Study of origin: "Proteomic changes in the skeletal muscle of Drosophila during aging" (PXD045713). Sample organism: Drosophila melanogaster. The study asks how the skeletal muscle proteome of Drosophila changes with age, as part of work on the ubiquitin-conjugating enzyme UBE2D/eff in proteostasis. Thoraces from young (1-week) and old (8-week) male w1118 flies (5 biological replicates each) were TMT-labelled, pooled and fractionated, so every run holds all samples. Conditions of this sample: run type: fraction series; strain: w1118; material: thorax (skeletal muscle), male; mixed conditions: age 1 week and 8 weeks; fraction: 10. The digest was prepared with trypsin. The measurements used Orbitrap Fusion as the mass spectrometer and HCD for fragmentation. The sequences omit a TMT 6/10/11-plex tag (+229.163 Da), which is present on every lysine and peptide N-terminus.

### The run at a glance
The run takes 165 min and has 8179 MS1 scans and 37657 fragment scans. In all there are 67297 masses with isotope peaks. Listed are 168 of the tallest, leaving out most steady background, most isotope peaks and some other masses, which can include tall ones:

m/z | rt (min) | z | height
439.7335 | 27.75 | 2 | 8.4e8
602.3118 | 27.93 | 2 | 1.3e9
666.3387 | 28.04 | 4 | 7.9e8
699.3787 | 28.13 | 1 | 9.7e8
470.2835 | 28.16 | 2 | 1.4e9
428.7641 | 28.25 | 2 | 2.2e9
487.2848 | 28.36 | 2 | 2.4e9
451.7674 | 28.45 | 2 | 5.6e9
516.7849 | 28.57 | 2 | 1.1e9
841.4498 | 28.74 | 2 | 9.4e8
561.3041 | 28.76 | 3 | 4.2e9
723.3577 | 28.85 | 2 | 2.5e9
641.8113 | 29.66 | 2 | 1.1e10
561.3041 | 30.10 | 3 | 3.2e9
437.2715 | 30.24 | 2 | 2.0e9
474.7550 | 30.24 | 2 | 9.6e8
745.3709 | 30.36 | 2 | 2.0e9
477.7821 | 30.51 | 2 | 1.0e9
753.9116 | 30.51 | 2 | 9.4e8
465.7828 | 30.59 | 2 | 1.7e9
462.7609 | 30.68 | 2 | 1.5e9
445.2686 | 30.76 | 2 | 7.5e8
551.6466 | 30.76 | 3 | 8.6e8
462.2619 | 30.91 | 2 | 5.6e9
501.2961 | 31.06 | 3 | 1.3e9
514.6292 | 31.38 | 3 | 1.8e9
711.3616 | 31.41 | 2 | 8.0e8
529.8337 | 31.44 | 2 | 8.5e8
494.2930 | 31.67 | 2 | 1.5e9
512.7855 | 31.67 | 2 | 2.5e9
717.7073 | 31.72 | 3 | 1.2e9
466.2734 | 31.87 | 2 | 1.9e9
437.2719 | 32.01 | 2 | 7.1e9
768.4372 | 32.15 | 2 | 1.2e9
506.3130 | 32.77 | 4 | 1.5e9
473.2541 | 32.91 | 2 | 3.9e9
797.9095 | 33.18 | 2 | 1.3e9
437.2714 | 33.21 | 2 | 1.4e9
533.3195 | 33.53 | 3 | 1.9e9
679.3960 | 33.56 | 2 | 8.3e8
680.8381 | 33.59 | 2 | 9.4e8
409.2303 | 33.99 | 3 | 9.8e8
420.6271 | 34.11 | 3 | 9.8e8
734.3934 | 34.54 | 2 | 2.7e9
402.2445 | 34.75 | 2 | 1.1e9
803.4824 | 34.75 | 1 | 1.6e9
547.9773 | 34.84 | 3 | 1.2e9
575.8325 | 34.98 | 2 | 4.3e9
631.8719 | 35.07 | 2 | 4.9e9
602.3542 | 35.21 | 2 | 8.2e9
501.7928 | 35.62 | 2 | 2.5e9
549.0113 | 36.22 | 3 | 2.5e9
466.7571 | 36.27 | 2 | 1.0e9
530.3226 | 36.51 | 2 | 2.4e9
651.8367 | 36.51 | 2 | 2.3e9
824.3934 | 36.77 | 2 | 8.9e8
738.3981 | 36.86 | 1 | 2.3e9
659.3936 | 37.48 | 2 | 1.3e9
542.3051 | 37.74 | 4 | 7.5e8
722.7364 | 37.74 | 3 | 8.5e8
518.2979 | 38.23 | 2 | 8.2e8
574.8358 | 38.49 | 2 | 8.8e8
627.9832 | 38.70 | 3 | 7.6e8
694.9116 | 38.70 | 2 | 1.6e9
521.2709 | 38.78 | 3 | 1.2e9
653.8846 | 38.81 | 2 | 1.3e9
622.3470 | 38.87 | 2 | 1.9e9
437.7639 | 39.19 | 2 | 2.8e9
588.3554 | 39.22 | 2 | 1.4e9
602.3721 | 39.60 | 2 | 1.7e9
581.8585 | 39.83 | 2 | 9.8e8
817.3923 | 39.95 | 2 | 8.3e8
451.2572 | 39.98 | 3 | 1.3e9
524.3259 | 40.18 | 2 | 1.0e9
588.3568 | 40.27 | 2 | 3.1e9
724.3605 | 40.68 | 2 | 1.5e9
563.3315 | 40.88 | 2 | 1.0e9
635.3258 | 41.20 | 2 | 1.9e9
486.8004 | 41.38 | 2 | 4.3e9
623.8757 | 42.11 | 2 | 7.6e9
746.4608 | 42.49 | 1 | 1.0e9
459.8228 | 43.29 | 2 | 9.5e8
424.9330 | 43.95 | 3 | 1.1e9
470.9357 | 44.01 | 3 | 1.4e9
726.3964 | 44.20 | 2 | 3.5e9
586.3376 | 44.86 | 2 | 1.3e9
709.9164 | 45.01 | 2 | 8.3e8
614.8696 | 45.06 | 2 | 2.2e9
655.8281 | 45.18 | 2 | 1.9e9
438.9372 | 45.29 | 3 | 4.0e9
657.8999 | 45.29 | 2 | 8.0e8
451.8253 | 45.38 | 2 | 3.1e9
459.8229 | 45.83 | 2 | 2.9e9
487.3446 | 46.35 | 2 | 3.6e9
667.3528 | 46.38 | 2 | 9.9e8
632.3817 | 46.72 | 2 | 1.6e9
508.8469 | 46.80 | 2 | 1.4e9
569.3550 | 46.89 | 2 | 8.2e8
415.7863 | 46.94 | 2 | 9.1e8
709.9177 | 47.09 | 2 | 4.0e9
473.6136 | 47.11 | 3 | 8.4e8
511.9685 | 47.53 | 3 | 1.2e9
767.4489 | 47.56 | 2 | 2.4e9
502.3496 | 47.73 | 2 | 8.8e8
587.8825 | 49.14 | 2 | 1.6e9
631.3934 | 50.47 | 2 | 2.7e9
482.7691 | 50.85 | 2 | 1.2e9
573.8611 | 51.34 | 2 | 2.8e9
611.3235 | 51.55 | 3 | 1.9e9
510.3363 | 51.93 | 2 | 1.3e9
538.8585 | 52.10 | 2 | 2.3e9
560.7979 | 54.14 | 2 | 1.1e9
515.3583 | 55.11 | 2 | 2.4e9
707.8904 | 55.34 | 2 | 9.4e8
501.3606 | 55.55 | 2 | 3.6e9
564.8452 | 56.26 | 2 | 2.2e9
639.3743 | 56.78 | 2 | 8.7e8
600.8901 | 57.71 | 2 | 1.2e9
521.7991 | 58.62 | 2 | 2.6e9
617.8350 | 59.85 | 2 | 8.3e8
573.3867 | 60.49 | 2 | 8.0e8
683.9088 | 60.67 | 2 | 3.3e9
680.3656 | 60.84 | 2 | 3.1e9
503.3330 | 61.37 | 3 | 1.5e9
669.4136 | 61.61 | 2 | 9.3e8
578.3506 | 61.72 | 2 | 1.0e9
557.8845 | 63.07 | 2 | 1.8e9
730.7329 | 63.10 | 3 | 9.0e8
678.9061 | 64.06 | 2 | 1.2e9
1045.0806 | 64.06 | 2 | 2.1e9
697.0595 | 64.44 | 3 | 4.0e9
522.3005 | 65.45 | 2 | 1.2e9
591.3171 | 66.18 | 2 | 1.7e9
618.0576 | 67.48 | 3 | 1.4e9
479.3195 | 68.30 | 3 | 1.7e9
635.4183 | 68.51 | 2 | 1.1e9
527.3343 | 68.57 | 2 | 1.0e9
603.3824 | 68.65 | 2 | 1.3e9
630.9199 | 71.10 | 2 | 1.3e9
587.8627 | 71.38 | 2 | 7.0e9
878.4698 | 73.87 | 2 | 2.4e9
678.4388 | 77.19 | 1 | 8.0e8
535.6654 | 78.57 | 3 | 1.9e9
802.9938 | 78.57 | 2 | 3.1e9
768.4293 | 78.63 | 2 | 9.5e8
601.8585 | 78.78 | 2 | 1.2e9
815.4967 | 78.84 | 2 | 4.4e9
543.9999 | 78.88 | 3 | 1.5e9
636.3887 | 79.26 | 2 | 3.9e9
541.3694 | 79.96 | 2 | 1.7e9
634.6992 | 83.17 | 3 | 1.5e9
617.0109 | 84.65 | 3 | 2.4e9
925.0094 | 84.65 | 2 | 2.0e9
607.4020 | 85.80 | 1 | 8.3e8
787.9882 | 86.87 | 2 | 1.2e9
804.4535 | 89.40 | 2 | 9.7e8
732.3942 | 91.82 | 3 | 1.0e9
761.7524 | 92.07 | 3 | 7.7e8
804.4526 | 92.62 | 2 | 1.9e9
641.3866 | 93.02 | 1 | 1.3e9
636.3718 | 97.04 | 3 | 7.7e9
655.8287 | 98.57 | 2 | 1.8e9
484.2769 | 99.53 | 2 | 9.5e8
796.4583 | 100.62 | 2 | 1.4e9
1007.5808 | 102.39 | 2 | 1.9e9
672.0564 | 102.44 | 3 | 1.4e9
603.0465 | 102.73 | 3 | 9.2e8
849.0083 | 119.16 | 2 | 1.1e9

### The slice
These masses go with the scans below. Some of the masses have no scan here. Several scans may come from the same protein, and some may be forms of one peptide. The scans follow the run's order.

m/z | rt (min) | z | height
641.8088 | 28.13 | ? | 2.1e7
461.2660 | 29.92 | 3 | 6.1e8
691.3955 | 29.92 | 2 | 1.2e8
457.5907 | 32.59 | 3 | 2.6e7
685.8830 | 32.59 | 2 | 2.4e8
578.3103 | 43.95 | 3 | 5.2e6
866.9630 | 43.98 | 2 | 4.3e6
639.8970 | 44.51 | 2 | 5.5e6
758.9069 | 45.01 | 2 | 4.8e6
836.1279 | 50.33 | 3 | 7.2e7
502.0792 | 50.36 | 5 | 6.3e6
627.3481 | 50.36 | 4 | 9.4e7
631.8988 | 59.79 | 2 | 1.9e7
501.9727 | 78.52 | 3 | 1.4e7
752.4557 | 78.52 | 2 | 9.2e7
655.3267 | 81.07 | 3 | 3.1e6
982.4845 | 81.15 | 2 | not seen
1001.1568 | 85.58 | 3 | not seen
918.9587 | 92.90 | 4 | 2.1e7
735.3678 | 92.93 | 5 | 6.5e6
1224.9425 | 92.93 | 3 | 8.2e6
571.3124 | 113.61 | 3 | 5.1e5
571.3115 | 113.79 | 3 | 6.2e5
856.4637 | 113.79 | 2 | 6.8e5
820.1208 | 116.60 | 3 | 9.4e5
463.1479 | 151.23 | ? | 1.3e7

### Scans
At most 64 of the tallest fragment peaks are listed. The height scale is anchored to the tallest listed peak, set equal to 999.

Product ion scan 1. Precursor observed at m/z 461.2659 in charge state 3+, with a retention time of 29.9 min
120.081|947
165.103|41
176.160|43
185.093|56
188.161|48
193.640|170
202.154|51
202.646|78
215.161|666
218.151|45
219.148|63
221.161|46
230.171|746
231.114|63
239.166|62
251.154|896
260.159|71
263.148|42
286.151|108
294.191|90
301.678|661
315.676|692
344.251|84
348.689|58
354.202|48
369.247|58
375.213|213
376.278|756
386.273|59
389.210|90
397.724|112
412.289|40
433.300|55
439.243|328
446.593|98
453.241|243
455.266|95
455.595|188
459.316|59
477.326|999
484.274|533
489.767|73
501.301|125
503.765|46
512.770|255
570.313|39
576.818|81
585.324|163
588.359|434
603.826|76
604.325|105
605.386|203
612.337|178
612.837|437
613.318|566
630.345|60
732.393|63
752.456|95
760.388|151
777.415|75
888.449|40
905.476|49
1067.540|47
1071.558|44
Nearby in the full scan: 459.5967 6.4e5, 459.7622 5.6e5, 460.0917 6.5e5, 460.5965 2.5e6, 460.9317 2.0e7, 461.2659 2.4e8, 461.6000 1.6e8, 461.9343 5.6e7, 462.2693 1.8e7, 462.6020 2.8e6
Putative peptide: RDEFQTK (99%)
Peak assignments: 120.081 F immonium, 193.640 b1++, 230.171 cleaved tag, 239.166 y2++, 251.154 b2++, 294.191 y3-H2O++, 315.676 b3++, 376.278 y1, 386.273 b1, 389.210 b4++, 453.241 b5++, 455.266 precursor-H2O+++, 455.595 precursor-NH3+++, 459.316 y2-H2O, 477.326 y2, 484.274 b2-NH3, 501.301 b2, 503.765 b6++, 588.359 y3-NH3, 605.386 y3, 612.337 b3-H2O, 613.318 b3-NH3, 630.345 b3, 752.456 y4, 760.388 b4-NH3, 777.415 b4, 888.449 b5-NH3, 905.476 b5

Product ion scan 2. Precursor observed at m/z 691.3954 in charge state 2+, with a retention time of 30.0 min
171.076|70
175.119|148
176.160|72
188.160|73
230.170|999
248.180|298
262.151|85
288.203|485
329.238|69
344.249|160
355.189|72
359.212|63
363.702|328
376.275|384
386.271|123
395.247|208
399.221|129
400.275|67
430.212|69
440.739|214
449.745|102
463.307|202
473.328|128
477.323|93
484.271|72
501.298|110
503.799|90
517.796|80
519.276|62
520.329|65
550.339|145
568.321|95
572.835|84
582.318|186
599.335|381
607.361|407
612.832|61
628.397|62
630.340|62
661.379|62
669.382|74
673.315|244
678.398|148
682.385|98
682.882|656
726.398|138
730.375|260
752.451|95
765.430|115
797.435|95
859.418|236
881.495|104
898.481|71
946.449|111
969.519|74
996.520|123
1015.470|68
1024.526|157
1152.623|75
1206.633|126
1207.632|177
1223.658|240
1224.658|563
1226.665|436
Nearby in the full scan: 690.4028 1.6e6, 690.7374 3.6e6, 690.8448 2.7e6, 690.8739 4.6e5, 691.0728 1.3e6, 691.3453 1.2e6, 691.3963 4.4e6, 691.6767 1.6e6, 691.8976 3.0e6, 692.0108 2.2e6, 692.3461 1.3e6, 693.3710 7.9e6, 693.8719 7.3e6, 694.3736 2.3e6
Same neutral mass as scan 1, at another charge and at about the same time. The peaks in common include scan 1's b1, b2, b3, y1, y2 and y4.
Putative peptide: RDEFQTK (98%)
Peak assignments: 230.170 cleaved tag, 376.275 y1, 386.271 b1, 477.323 y2, 484.271 b2-NH3, 501.298 b2, 630.340 b3, 682.385 precursor-H2O++, 682.882 precursor-NH3++, 752.451 y4, 881.495 y5, 996.520 y6

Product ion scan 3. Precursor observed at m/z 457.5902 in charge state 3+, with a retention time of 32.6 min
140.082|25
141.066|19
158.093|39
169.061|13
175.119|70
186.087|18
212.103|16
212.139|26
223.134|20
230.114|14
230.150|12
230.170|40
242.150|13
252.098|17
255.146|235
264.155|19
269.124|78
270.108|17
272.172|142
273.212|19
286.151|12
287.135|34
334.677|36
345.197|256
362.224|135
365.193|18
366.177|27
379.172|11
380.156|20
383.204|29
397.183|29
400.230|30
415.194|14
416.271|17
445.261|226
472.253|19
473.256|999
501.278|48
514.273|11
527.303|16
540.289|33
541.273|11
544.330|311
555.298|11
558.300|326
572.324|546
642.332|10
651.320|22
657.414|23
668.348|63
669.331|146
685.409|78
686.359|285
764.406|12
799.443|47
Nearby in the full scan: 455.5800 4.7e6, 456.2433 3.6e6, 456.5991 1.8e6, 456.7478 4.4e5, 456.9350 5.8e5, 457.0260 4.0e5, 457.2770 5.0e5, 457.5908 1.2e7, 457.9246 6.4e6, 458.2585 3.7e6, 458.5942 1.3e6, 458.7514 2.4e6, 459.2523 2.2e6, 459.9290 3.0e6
Putative peptide: DQVLQGTQPR (99%)
Peak assignments: 158.093 y1-NH3, 175.119 y1, 186.087 int. QG, 212.103 int. TQ-H2O, 230.114 int. TQ, 230.170 cleaved tag, 242.150 int. LQ, 255.146 y2-NH3, 269.124 int. QGT-H2O, 272.172 y2, 287.135 int. QGT, 334.677 y6-H2O++, 345.197 b1, 383.204 y3-NH3, 400.230 y3, 415.194 int. QGTQ, 445.261 a2, 473.256 b2, 501.278 y4, 540.289 y5-H2O, 541.273 y5-NH3, 544.330 a3, 555.298 b3-NH3, 558.300 y5, 572.324 b3, 657.414 a4, 668.348 y6-H2O, 669.331 y6-NH3, 685.409 b4, 686.359 y6, 799.443 y7

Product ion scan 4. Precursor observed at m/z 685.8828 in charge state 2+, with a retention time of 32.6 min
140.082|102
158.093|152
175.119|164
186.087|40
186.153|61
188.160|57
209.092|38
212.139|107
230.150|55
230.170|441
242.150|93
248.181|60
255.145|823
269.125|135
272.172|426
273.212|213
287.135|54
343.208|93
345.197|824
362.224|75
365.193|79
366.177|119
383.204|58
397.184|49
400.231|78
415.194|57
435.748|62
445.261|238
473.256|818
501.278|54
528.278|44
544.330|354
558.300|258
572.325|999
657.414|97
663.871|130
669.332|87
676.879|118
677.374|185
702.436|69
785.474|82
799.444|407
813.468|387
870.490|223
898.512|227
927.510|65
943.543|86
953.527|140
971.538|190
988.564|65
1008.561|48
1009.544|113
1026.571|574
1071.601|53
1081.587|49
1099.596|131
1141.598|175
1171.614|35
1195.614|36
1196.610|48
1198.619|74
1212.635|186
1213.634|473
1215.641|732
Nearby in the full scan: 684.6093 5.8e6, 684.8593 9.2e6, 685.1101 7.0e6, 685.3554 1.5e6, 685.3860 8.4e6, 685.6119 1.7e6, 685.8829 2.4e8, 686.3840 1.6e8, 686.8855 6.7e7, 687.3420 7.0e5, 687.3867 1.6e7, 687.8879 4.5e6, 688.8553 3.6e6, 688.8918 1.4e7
The same neutral mass as scan 3, in a different charge state and at about the same time. Recurring here: scan 3's b2, b3, y1, y2, y3, y4, y5 and y7.
Putative peptide: DQVLQGTQPR (99%)
Peak assignments: 158.093 y1-NH3, 175.119 y1, 186.087 int. QG, 230.170 cleaved tag, 242.150 int. LQ, 255.145 y2-NH3, 269.125 int. QGT-H2O, 272.172 y2, 287.135 int. QGT, 345.197 b1, 383.204 y3-NH3, 400.231 y3, 415.194 int. QGTQ, 445.261 a2, 473.256 b2, 501.278 y4, 544.330 a3, 558.300 y5, 572.325 b3, 669.332 y6-NH3, 676.879 precursor-H2O++, 677.374 precursor-NH3++, 785.474 a5, 799.444 y7, 813.468 b5, 870.490 b6, 898.512 y8, 943.543 a7, 953.527 b7-H2O, 971.538 b7, 1008.561 y9-H2O, 1009.544 y9-NH3, 1026.571 y9, 1071.601 a8, 1081.587 b8-H2O, 1099.596 b8

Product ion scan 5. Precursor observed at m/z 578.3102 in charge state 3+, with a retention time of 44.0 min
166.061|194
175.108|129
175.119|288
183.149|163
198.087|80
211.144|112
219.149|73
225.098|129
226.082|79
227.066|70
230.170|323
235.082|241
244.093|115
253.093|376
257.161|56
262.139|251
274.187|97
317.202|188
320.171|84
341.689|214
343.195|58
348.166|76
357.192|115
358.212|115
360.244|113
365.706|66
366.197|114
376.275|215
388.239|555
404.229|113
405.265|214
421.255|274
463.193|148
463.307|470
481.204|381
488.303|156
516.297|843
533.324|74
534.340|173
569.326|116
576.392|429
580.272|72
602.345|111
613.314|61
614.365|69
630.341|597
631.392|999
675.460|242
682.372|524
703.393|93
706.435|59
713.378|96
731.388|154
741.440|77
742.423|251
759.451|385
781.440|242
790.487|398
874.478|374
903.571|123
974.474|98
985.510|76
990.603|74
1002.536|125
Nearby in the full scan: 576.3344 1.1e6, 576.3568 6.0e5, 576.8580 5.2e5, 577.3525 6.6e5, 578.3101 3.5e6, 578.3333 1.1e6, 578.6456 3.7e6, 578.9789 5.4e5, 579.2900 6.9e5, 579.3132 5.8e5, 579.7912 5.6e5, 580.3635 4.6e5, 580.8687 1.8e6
Putative peptide: SAQNTQDQPIFVR (99%)
Peak assignments: 175.119 y1, 183.149 int. PI-CO, 211.144 int. PI, 230.170 cleaved tag, 244.093 int. QD, 257.161 y2-NH3, 274.187 y2, 317.202 b1, 358.212 int. PIF, 360.244 a2, 388.239 b2, 404.229 y3-NH3, 421.255 y3, 488.303 a3, 516.297 b3, 534.340 y4, 602.345 a4, 613.314 b4-NH3, 614.365 y5-NH3, 630.341 b4, 631.392 y5, 703.393 a5, 713.378 b5-H2O, 731.388 b5, 742.423 y6-NH3, 759.451 y6, 874.478 y7, 974.474 b7, 985.510 y8-NH3, 1002.536 y8

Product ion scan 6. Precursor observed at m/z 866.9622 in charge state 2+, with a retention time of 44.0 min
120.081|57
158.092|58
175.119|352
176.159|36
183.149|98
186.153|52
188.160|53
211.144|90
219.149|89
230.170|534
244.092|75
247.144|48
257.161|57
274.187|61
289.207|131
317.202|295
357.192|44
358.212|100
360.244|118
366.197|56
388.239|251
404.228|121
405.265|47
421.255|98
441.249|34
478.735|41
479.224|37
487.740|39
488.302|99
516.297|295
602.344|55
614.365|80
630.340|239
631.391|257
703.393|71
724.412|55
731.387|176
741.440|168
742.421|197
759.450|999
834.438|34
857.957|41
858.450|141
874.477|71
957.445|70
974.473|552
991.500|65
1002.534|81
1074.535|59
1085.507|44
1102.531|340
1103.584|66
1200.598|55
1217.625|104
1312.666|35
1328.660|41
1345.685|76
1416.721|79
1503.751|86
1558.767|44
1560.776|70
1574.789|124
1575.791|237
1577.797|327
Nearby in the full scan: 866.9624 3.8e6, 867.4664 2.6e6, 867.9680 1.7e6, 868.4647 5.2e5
The same neutral mass as scan 5, in a different charge state and at about the same time. The peaks in common include scan 5's b7, y1, y2, y3, y5, y6, y7 and y8.
Putative peptide: SAQNTQDQPIFVR (99%)
Peak assignments: 120.081 F immonium, 158.092 y1-NH3, 175.119 y1, 183.149 int. PI-CO, 211.144 int. PI, 219.149 int. FV-CO, 230.170 cleaved tag, 244.092 int. QD, 247.144 int. FV, 257.161 y2-NH3, 274.187 y2, 289.207 a1, 317.202 b1, 358.212 int. PIF, 360.244 a2, 388.239 b2, 404.228 y3-NH3, 421.255 y3, 488.302 a3, 516.297 b3, 602.344 a4, 614.365 y5-NH3, 630.340 b4, 631.391 y5, 703.393 a5, 731.387 b5, 742.421 y6-NH3, 759.450 y6, 857.957 precursor-H2O++, 858.450 precursor-NH3++, 874.477 y7, 957.445 b7-NH3, 974.473 b7, 1002.534 y8, 1074.535 a8, 1085.507 b8-NH3, 1102.531 b8, 1103.584 y9, 1200.598 y10-NH3, 1217.625 y10, 1312.666 b10, 1328.660 y11-NH3, 1345.685 y11, 1416.721 y12

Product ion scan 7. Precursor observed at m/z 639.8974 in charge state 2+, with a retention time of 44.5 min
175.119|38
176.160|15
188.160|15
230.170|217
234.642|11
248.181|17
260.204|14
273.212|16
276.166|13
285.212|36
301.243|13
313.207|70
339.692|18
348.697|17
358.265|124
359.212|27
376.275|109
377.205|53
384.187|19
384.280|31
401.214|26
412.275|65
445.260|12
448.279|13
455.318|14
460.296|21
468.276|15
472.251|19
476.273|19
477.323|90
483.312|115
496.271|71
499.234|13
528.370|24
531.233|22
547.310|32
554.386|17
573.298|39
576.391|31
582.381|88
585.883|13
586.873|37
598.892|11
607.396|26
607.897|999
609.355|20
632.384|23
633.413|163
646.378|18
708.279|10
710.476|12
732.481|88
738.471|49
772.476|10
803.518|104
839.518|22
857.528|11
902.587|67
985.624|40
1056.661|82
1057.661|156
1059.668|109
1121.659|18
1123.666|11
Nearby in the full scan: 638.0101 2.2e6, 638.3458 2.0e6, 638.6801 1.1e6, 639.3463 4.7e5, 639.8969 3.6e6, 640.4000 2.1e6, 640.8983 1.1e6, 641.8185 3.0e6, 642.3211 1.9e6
Putative peptide: M(ox)VAVGVTK (99%)
Peak assignments: 230.170 cleaved tag, 358.265 y1-H2O, 376.275 y1, 377.205 b1, 412.275 b2-CH4SO, 448.279 a2, 460.296 y2-NH3, 476.273 b2, 477.323 y2, 483.312 b3-CH4SO, 547.310 b3, 576.391 y3, 582.381 b4-CH4SO, 607.897 precursor-CH4SO++, 633.413 y4, 646.378 b4, 732.481 y5, 738.471 b6-CH4SO, 803.518 y6, 839.518 b7-CH4SO, 902.587 y7

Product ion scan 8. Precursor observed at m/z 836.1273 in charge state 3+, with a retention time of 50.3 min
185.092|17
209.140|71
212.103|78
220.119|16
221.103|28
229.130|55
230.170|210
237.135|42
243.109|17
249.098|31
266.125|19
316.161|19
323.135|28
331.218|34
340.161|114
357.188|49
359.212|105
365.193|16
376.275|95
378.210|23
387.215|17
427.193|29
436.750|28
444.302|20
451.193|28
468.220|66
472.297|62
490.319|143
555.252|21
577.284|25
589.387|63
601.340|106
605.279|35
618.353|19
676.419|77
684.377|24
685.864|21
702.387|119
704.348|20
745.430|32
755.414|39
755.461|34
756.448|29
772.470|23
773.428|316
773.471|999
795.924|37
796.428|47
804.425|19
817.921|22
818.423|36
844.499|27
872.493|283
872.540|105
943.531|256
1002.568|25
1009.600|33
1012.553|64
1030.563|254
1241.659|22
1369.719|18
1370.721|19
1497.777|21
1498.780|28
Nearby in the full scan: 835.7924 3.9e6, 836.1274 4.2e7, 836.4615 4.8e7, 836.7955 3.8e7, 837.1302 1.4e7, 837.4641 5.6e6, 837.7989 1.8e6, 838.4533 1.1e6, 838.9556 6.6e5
Putative peptide: EIETAVASPNQQHVPSVNK (99%)
Peak assignments: 185.092 int. SP, 209.140 int. HV-CO, 212.103 int. PN, 230.170 cleaved tag, 237.135 int. HV, 243.109 int. NQ, 266.125 int. QH, 331.218 a1, 340.161 int. PNQ, 359.212 b1, 365.193 int. QHV, 376.275 y1, 427.193 int. SPNQ, 444.302 a2, 468.220 int. PNQQ, 472.297 b2, 490.319 y2, 589.387 y3, 601.340 b3, 605.279 int. PNQQH, 676.419 y4, 684.377 b4-H2O, 702.387 b4, 704.348 int. PNQQHV, 745.430 a5, 755.414 b5-H2O, 755.461 y5-H2O, 756.448 y5-NH3, 773.428 b5, 773.471 y5, 817.921 b13++, 818.423 b13++ 13C, 844.499 a6, 872.493 b6, 872.540 y6, 943.531 b7, 1002.568 a8, 1009.600 y7, 1012.553 b8-H2O, 1030.563 b8, 1241.659 b10, 1369.719 b11, 1370.721 b11 13C, 1497.777 b12, 1498.780 b12 13C

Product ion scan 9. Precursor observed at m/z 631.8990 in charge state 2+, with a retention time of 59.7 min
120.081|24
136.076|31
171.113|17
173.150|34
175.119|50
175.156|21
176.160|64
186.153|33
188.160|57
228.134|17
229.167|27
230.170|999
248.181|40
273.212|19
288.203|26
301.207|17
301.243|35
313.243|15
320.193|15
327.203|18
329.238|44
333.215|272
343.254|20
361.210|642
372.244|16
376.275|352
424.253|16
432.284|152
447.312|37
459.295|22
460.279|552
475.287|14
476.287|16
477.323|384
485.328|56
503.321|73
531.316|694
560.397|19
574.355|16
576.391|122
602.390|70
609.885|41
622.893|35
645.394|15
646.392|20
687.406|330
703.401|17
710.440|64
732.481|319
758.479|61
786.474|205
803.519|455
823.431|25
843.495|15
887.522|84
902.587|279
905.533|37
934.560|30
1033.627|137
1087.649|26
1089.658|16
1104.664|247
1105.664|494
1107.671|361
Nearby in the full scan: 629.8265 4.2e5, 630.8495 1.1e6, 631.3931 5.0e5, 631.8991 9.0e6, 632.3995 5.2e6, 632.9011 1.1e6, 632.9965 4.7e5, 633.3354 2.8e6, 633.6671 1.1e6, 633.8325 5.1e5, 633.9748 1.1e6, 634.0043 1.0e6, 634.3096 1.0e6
Relative to scan 7, the neutral mass is about 16.00 Da lighter. Recurring here: that scan's y1, y2, y3, y5, y6 and y7. Moved by the same mass: scan 7's b1 to 361.210, b2 to 460.279, b3 to 531.316.
Putative peptide: MVAVGVTK (99%)
Peak assignments: 171.113 int. VA, 228.134 int. AVG, 230.170 cleaved tag, 327.203 int. VAVG, 333.215 a1, 361.210 b1, 376.275 y1, 432.284 a2, 460.279 b2, 477.323 y2, 503.321 a3, 531.316 b3, 576.391 y3, 622.893 precursor-H2O++, 687.406 b5, 732.481 y5, 758.479 a6, 786.474 b6, 803.519 y6, 887.522 b7, 902.587 y7

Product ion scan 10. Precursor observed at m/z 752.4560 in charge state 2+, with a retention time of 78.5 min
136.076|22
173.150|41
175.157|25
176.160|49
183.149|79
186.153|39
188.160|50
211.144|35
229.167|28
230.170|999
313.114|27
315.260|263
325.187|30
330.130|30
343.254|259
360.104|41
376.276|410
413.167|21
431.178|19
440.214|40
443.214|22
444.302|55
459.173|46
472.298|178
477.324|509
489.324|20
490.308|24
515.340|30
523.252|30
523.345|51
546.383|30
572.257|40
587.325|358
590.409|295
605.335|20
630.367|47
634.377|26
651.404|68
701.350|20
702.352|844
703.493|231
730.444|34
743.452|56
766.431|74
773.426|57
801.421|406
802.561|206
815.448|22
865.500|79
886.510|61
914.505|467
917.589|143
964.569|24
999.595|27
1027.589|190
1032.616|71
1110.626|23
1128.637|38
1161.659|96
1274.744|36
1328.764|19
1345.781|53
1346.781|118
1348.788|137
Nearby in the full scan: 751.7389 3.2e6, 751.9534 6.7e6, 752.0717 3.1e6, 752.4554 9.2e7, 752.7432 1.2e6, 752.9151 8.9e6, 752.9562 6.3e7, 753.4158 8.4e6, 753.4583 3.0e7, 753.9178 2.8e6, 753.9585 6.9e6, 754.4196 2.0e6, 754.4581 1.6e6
Putative peptide: IEDDVLITK (99%)
Peak assignments: 230.170 cleaved tag, 315.260 a1, 330.130 int. DDV, 343.254 b1, 360.104 int. EDD, 376.276 y1, 443.214 int. DDVL, 444.302 a2, 459.173 int. EDDV, 472.298 b2, 477.324 y2, 587.325 b3, 590.409 y3, 702.352 b4, 703.493 y4, 743.452 precursor-H2O++, 773.426 a5, 801.421 b5, 802.561 y5, 886.510 a6, 914.505 b6, 917.589 y6, 999.595 a7, 1027.589 b7, 1032.616 y7, 1110.626 b8-H2O, 1128.637 b8, 1161.659 y8

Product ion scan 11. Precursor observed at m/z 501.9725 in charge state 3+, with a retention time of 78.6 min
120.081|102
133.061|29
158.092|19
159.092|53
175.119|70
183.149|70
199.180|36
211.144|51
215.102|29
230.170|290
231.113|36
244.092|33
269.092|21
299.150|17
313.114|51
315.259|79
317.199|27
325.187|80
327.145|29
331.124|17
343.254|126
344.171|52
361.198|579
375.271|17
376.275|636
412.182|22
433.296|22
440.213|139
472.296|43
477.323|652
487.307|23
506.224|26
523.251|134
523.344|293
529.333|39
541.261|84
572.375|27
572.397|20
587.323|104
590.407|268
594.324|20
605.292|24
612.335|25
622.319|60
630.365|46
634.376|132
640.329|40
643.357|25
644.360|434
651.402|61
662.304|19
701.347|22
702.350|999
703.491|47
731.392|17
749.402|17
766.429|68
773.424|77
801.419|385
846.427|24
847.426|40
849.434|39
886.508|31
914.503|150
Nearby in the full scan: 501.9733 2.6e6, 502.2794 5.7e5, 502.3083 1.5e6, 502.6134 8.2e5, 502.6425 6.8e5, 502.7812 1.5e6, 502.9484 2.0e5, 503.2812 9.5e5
Same neutral mass as scan 10, in a different charge state and at about the same time. Recurring here: that scan's b3, b4, b5, b6, y1, y2, y3 and y4.
Putative peptide: IEDDVLITK (99%)
Peak assignments: 215.102 int. DV, 230.170 cleaved tag, 315.259 a1, 343.254 b1, 376.275 y1, 472.296 b2, 477.323 y2, 572.397 y3-H2O, 587.323 b3, 590.407 y3, 702.350 b4, 703.491 y4, 773.424 a5, 801.419 b5, 886.508 a6, 914.503 b6

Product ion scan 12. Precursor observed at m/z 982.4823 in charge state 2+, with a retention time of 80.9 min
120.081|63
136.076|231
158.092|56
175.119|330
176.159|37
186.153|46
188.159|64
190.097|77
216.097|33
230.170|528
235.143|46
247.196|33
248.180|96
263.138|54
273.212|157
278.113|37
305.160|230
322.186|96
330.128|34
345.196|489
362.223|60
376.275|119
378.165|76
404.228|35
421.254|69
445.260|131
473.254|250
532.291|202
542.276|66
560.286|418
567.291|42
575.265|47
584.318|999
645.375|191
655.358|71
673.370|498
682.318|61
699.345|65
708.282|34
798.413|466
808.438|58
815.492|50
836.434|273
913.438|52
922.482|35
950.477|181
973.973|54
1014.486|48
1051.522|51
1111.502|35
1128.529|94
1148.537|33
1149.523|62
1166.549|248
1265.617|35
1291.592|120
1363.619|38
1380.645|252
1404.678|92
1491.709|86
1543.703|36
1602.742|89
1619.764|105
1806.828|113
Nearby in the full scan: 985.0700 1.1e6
Putative peptide: DQSLYNTDVDYVFR (99%)
Peak assignments: 120.081 F immonium, 136.076 Y immonium, 158.092 y1-NH3, 175.119 y1, 216.097 int. QS, 230.170 cleaved tag, 235.143 int. YV-CO, 263.138 int. YV, 278.113 int. YN, 305.160 y2-NH3, 322.186 y2, 330.128 int. DVD, 345.196 b1, 378.165 int. VDY, 404.228 y3-NH3, 421.254 y3, 445.260 a2, 473.254 b2, 532.291 a3, 542.276 b3-H2O, 560.286 b3, 567.291 y4-NH3, 584.318 y4, 645.375 a4, 655.358 b4-H2O, 673.370 b4, 682.318 y5-NH3, 699.345 y5, 798.413 y6, 808.438 a5, 836.434 b5, 913.438 y7, 922.482 a6, 950.477 b6, 973.973 precursor-NH3++, 1014.486 y8, 1051.522 b7, 1111.502 y9-NH3, 1128.529 y9, 1148.537 b8-H2O, 1149.523 b8-NH3, 1166.549 b8, 1265.617 b9, 1291.592 y10, 1363.619 b10-NH3, 1380.645 b10, 1404.678 y11, 1491.709 y12, 1543.703 b11, 1602.742 y13-NH3, 1619.764 y13

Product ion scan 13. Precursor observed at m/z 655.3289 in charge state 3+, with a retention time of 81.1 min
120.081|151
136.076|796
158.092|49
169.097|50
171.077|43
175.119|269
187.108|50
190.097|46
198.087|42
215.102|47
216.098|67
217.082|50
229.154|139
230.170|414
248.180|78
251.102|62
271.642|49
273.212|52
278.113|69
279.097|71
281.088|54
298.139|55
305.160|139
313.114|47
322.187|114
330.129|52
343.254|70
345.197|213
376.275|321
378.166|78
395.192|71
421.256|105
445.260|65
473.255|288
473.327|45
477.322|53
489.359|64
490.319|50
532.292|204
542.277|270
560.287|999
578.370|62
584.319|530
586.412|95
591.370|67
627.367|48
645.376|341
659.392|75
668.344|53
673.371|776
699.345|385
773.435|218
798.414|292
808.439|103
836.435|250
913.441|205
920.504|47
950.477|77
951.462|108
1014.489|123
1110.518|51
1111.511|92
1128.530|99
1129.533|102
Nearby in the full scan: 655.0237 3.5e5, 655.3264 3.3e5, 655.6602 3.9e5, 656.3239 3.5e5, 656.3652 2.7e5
Same neutral mass as scan 12, at another charge and at about the same time. Recurring here: scan 12's y2, y3, y4, y5, y6, y7, y8 and y9.
Putative peptide: DQSLYNTDVDYVFR (90%)
Peak assignments: 120.081 F immonium, 136.076 Y immonium, 158.092 y1-NH3, 175.119 y1, 187.108 int. DV-CO, 198.087 int. QS-H2O, 215.102 int. DV, 216.098 int. QS, 217.082 int. TD, 230.170 cleaved tag, 251.102 int. DY-CO, 278.113 int. YN, 279.097 int. DY, 305.160 y2-NH3, 322.187 y2, 330.129 int. DVD, 345.197 b1, 378.166 int. VDY, 421.256 y3, 445.260 a2, 473.255 b2, 532.292 a3, 542.277 b3-H2O, 560.287 b3, 584.319 y4, 645.376 a4, 673.371 b4, 699.345 y5, 798.414 y6, 808.439 a5, 836.435 b5, 913.441 y7, 950.477 b6, 1014.489 y8, 1110.518 y9-H2O, 1111.511 y9-NH3, 1128.530 y9, 1129.533 y9 13C

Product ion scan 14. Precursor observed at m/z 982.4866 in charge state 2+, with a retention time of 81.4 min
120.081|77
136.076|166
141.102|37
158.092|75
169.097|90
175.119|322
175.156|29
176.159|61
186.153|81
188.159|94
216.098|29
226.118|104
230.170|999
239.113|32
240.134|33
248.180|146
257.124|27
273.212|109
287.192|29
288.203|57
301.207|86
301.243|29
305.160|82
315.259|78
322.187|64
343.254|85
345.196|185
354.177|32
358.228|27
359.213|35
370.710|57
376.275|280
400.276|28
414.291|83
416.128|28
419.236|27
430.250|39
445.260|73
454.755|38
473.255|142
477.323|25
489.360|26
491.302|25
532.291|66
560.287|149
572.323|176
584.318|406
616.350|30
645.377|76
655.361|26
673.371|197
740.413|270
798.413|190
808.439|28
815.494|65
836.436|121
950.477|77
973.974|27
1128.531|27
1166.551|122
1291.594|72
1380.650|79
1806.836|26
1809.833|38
The same neutral mass as scan 13, at another charge and at about the same time. Recurring here: scan 13's b4, b5, b6, y1, y2, y4, y6 and y9.
Putative peptide: DQSLYNTDVDYVFR (99%)
Peak assignments: 120.081 F immonium, 136.076 Y immonium, 158.092 y1-NH3, 175.119 y1, 216.098 int. QS, 230.170 cleaved tag, 305.160 y2-NH3, 322.187 y2, 345.196 b1, 445.260 a2, 473.255 b2, 532.291 a3, 560.287 b3, 584.318 y4, 645.377 a4, 655.361 b4-H2O, 673.371 b4, 798.413 y6, 808.439 a5, 836.436 b5, 950.477 b6, 973.974 precursor-NH3++, 1128.531 y9, 1166.551 b8, 1291.594 y10, 1380.650 b10

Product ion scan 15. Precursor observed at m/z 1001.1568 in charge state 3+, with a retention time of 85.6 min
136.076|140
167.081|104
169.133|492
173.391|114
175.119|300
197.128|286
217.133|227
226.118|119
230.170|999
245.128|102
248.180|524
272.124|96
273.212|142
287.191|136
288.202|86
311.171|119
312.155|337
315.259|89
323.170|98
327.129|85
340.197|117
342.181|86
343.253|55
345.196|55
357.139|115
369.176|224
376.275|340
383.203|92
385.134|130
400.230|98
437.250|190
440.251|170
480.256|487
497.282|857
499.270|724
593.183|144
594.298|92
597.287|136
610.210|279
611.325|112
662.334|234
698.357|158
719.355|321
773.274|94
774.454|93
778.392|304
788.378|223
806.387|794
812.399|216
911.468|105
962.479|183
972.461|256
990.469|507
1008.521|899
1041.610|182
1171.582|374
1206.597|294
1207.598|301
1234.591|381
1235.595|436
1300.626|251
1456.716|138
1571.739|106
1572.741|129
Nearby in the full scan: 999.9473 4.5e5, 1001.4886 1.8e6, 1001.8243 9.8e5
Putative peptide: GPDYGSPSPFPVDGVEYPVNSNPPQR (99%)
Peak assignments: 136.076 Y immonium, 169.133 int. PV-CO, 175.119 y1, 197.128 int. PV, 217.133 int. PF-CO, 226.118 int. PQ, 230.170 cleaved tag, 245.128 int. PF, 272.124 int. SPS, 287.191 b1, 311.171 int. PVN, 312.155 int. PVD, 323.170 int. PPQ, 342.181 int. PFP, 369.176 int. SPSP, 383.203 y3-NH3, 400.230 y3, 480.256 y4-NH3, 497.282 y4, 499.270 b3, 594.298 y5-NH3, 597.287 int. PVDGVE, 611.325 y5, 662.334 b4, 698.357 y6, 719.355 b5, 778.392 a6, 788.378 b6-H2O, 806.387 b6, 812.399 y7, 911.468 y8, 962.479 a8, 972.461 b8-H2O, 990.469 b8, 1008.521 y9, 1171.582 y10, 1206.597 a10, 1207.598 a10 13C, 1234.591 b10, 1235.595 b10 13C, 1300.626 y11, 1456.716 y13, 1571.739 y14, 1572.741 y14 13C

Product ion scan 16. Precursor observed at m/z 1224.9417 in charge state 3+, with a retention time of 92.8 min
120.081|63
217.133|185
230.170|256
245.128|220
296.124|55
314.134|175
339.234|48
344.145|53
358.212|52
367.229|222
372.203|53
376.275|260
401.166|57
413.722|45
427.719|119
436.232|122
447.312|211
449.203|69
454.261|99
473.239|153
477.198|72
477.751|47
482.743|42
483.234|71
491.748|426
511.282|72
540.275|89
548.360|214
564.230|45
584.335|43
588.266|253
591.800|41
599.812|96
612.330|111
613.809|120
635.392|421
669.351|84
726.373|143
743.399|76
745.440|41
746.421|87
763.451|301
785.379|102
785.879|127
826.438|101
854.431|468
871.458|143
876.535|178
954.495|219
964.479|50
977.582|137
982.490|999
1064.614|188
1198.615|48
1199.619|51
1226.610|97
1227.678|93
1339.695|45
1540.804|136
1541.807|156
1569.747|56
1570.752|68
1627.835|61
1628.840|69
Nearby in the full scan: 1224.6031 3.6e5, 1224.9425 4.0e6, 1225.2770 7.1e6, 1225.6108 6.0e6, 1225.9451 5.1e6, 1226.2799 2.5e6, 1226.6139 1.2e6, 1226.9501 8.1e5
Putative peptide: HSGTGGQQPFIDDVETFSPTDYSTLQSTAK (99%)
Peak assignments: 120.081 F immonium, 217.133 int. PF-CO, 230.170 cleaved tag, 245.128 int. PF, 296.124 int. PTD-H2O, 314.134 int. PTD, 339.234 a1, 344.145 int. IDD, 358.212 int. PFI, 367.229 b1, 376.275 y1, 401.166 int. SPTD, 427.719 b7++, 447.312 y2, 454.261 b2, 473.239 int. PFID, 477.198 int. PTDY, 482.743 b8-H2O++, 483.234 b8-NH3++, 491.748 b8++, 511.282 b3, 540.275 b9++, 548.360 y3, 564.230 int. PTDYS, 584.335 a4, 588.266 int. PFIDD, 612.330 b4, 613.809 b10++, 635.392 y4, 669.351 b5, 726.373 b6, 745.440 y5-H2O, 746.421 y5-NH3, 763.451 y5, 785.379 b13++, 785.879 b13++ 13C, 826.438 a7, 854.431 b7, 876.535 y6, 954.495 a8, 964.479 b8-H2O, 977.582 y7, 982.490 b8, 1064.614 y8, 1198.615 a10, 1199.619 a10 13C, 1226.610 b10, 1227.678 y9, 1339.695 b11, 1540.804 y12, 1541.807 y12 13C, 1569.747 b13, 1570.752 b13 13C, 1627.835 y13, 1628.840 y13 13C

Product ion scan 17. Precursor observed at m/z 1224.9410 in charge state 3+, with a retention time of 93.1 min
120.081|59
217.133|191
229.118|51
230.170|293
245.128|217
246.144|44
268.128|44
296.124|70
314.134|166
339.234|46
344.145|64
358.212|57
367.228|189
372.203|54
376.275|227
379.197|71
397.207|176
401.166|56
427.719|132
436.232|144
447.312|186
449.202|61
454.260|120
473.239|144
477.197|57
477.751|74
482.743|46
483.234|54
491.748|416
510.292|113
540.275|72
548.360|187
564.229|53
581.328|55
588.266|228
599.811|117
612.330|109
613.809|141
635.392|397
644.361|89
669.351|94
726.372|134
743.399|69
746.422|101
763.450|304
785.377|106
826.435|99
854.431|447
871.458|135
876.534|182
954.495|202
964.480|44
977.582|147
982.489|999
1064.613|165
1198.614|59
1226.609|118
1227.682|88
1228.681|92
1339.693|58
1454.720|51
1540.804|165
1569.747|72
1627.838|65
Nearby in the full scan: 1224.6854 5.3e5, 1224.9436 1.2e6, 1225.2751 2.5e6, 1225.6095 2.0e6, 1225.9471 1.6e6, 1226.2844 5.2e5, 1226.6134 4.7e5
Same precursor as scan 16 and at about the same time. Shared peaks include scan 16's y4, y5, y6, y7, y8, y9, y12 and y13.
Putative peptide: HSGTGGQQPFIDDVETFSPTDYSTLQSTAK (99%)
Peak assignments: 120.081 F immonium, 217.133 int. PF-CO, 229.118 int. ID, 230.170 cleaved tag, 245.128 int. PF, 296.124 int. PTD-H2O, 314.134 int. PTD, 339.234 a1, 344.145 int. IDD, 358.212 int. PFI, 367.228 b1, 376.275 y1, 401.166 int. SPTD, 427.719 b7++, 447.312 y2, 454.260 b2, 473.239 int. PFID, 477.197 int. PTDY, 482.743 b8-H2O++, 483.234 b8-NH3++, 491.748 b8++, 540.275 b9++, 548.360 y3, 564.229 int. PTDYS, 588.266 int. PFIDD, 612.330 b4, 613.809 b10++, 635.392 y4, 669.351 b5, 726.372 b6, 746.422 y5-NH3, 763.450 y5, 785.377 b13++, 826.435 a7, 854.431 b7, 876.534 y6, 954.495 a8, 964.480 b8-H2O, 977.582 y7, 982.489 b8, 1064.613 y8, 1198.614 a10, 1226.609 b10, 1227.682 y9, 1228.681 y9 13C, 1339.693 b11, 1454.720 b12, 1540.804 y12, 1569.747 b13, 1627.838 y13

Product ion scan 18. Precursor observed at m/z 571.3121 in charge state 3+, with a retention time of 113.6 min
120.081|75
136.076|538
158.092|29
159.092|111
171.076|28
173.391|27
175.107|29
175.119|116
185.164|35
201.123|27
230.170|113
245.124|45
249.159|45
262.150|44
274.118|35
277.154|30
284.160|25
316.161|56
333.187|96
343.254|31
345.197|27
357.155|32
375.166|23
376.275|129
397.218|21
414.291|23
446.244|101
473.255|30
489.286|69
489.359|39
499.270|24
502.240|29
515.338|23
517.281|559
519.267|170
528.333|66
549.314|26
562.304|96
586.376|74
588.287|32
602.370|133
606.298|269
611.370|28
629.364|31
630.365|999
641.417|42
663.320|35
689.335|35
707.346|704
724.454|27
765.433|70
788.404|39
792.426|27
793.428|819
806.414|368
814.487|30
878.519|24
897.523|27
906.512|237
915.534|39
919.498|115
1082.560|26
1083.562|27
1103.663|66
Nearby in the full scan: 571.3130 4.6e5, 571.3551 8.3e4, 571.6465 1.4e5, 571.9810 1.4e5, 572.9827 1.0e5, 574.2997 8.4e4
Putative peptide: DTAIYLVTSWASR (99%)
Peak assignments: 136.076 Y immonium, 158.092 y1-NH3, 159.092 W immonium, 175.119 y1, 201.123 int. VT, 230.170 cleaved tag, 245.124 y2-NH3, 249.159 int. IY-CO, 262.150 y2, 274.118 int. SW, 277.154 int. IY, 316.161 y3-NH3, 333.187 y3, 345.197 b1, 357.155 int. TSW-H2O, 375.166 int. TSW, 446.244 b2, 489.286 a3, 499.270 b3-H2O, 502.240 y4-NH3, 517.281 b3, 519.267 y4, 588.287 y5-H2O, 602.370 a4, 606.298 y5, 630.365 b4, 689.335 y6-H2O, 707.346 y6, 765.433 a5, 788.404 y7-H2O, 793.428 b5, 806.414 y7, 878.519 a6, 906.512 b6, 919.498 y8, 1082.560 y9, 1083.562 y9 13C

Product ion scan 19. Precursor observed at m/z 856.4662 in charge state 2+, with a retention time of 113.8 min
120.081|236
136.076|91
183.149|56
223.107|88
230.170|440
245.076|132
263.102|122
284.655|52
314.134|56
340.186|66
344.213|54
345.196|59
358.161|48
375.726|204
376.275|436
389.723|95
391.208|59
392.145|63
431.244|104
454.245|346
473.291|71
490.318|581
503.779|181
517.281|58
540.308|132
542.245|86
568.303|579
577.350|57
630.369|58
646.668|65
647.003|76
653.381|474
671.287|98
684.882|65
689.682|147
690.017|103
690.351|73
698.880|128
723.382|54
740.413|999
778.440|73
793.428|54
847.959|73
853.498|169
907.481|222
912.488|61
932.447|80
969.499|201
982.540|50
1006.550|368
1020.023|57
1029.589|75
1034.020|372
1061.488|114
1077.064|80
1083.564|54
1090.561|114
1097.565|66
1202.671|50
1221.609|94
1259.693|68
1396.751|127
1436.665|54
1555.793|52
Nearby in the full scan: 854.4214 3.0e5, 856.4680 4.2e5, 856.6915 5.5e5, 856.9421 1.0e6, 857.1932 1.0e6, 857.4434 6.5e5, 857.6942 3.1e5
The same neutral mass as scan 18, at another charge and at about the same time. Shared peaks include that scan's b1, b3, b4 and b5.
Putative peptide: DTAIYLVTSWASR (55%); else YNHVDTVYNK at M+1 (15%)
More than one peptide fits the precursor and some of the fragments.
Peak assignments for the leading candidate: 136.076 Y immonium, 230.170 cleaved tag, 345.196 b1, 517.281 b3, 630.369 b4, 793.428 b5, 847.959 precursor-NH3++

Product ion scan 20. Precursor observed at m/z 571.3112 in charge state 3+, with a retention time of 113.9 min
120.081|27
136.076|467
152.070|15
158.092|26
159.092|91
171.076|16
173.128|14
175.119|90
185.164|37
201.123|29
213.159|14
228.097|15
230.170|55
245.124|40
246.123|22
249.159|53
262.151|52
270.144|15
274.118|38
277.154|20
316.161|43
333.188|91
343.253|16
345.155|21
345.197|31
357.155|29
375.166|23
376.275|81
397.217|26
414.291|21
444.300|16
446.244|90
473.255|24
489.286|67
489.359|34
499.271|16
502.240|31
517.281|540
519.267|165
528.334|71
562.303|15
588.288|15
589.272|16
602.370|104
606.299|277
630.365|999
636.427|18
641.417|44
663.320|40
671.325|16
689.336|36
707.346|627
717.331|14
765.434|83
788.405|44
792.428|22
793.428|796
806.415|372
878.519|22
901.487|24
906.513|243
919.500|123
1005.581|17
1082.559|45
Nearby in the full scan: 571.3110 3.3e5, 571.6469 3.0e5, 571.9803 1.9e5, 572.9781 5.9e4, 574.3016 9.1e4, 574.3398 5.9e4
The same precursor as scan 18 and at about the same time. Recurring here: that scan's y2, y3, y4, y5, y6, y7, y8 and y9.
Putative peptide: DTAIYLVTSWASR (99%)
Peak assignments: 136.076 Y immonium, 158.092 y1-NH3, 159.092 W immonium, 173.128 int. VT-CO, 175.119 y1, 185.164 int. LV-CO, 201.123 int. VT, 213.159 int. LV, 230.170 cleaved tag, 245.124 y2-NH3, 246.123 int. SW-CO, 249.159 int. IY-CO, 262.151 y2, 274.118 int. SW, 277.154 int. IY, 316.161 y3-NH3, 333.188 y3, 345.155 int. SWA, 345.197 b1, 357.155 int. TSW-H2O, 375.166 int. TSW, 446.244 b2, 489.286 a3, 499.271 b3-H2O, 502.240 y4-NH3, 517.281 b3, 519.267 y4, 588.288 y5-H2O, 589.272 y5-NH3, 602.370 a4, 606.299 y5, 630.365 b4, 689.336 y6-H2O, 707.346 y6, 765.434 a5, 788.405 y7-H2O, 793.428 b5, 806.415 y7, 878.519 a6, 901.487 y8-H2O, 906.513 b6, 919.500 y8, 1005.581 b7, 1082.559 y9

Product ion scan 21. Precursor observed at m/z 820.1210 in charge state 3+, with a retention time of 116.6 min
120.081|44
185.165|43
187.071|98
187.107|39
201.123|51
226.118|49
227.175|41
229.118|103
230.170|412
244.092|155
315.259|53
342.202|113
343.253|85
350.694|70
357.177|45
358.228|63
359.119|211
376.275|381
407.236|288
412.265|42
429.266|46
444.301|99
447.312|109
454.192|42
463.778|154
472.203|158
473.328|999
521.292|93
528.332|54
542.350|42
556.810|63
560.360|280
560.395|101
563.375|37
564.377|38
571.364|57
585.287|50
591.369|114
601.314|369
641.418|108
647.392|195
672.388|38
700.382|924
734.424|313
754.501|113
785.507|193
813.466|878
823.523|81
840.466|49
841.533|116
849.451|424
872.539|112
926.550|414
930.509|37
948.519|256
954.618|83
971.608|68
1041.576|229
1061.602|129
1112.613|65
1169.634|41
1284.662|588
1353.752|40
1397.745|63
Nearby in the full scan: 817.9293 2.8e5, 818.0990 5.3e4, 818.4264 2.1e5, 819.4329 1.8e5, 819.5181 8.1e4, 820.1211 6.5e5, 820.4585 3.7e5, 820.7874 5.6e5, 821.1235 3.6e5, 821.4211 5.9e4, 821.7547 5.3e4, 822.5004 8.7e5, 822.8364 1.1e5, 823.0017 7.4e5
Putative peptide: QAGDVILDAGDILVDSSSPK (99%)
Peak assignments: 187.071 int. DA, 201.123 int. LD-CO, 227.175 int. IL, 229.118 int. LD, 230.170 cleaved tag, 244.092 int. AGD, 342.202 int. ILD, 357.177 int. LDAG, 358.228 b1, 359.119 int. DAGD, 376.275 y1, 429.266 b2, 473.328 y2, 542.350 y3-H2O, 560.360 y3, 601.314 b4, 647.392 y4, 672.388 a5, 700.382 b5, 734.424 y5, 813.466 b6, 849.451 y6, 926.550 b7, 930.509 y7-H2O, 948.519 y7, 1041.576 b8, 1061.602 y8, 1112.613 b9, 1169.634 b10, 1284.662 b11, 1397.745 b12

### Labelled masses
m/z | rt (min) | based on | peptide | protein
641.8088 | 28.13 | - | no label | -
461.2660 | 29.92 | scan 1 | RDEFQTK | Uncharacterized protein, isoform C (Q0E980)
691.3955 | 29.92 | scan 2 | RDEFQTK | Uncharacterized protein, isoform C (Q0E980)
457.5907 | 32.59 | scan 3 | DQVLQGTQPR | tobi
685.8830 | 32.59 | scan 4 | DQVLQGTQPR | tobi
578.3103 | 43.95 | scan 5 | SAQNTQDQPIFVR | tobi
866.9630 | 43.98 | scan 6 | SAQNTQDQPIFVR | tobi
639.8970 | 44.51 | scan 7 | M(ox)VAVGVTK | Cse1
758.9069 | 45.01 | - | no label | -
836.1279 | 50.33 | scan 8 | EIETAVASPNQQHVPSVNK | Uncharacterized protein, isoform C (Q0E980)
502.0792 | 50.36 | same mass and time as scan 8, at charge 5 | EIETAVASPNQQHVPSVNK | Uncharacterized protein, isoform C (Q0E980)
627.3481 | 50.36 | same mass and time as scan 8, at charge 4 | EIETAVASPNQQHVPSVNK | Uncharacterized protein, isoform C (Q0E980)
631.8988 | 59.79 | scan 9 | MVAVGVTK | Cse1
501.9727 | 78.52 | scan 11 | IEDDVLITK | Dip-C
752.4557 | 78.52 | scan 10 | IEDDVLITK | Dip-C
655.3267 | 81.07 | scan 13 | DQSLYNTDVDYVFR | Dip-C
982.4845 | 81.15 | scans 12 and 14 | DQSLYNTDVDYVFR | Dip-C
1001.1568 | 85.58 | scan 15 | GPDYGSPSPFPVDGVEYPVNSNPPQR | Uncharacterized protein, isoform C (Q0E980)
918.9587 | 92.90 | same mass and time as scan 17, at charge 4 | HSGTGGQQPFIDDVETFSPTDYSTLQSTAK | Uncharacterized protein, isoform C (Q0E980)
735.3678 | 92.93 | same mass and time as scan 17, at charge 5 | HSGTGGQQPFIDDVETFSPTDYSTLQSTAK | Uncharacterized protein, isoform C (Q0E980)
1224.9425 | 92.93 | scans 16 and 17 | HSGTGGQQPFIDDVETFSPTDYSTLQSTAK | Uncharacterized protein, isoform C (Q0E980)
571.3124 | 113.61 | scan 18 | DTAIYLVTSWASR | Cse1
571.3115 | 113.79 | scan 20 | DTAIYLVTSWASR | Cse1
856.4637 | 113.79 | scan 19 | DTAIYLVTSWASR (uncertain) | Cse1, if the peptide is right
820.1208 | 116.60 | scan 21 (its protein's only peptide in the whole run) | QAGDVILDAGDILVDSSSPK | Hsf (rests on one peptide)
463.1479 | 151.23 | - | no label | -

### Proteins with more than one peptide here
- Scans 1, 2, 8, 15, 16 and 17: 4 peptides of Uncharacterized protein, isoform C (Dmel\CG8547, Q0E980). These scans cover residues 111-140, 146-152, 475-500 and 528-546 of its 618 residues.
- Scans 3, 4, 5 and 6: 2 peptides of RE74917p (tobi, Q9VBR6). These scans cover residues 113-122 and 450-462 of its 657 residues.
- Scans 7, 9, 18 and 20: 2 peptides of Exportin-2 (Cse1, Q9XZU1). These scans cover residues 431-443 and 844-851 of its 975 residues. Scan 19 may belong here too.
- Scans 10, 11, 12, 13 and 14: 2 peptides of Xaa-Pro dipeptidase (Dip-C, Q9VG79). These scans cover residues 52-65 and 455-463 of its 491 residues.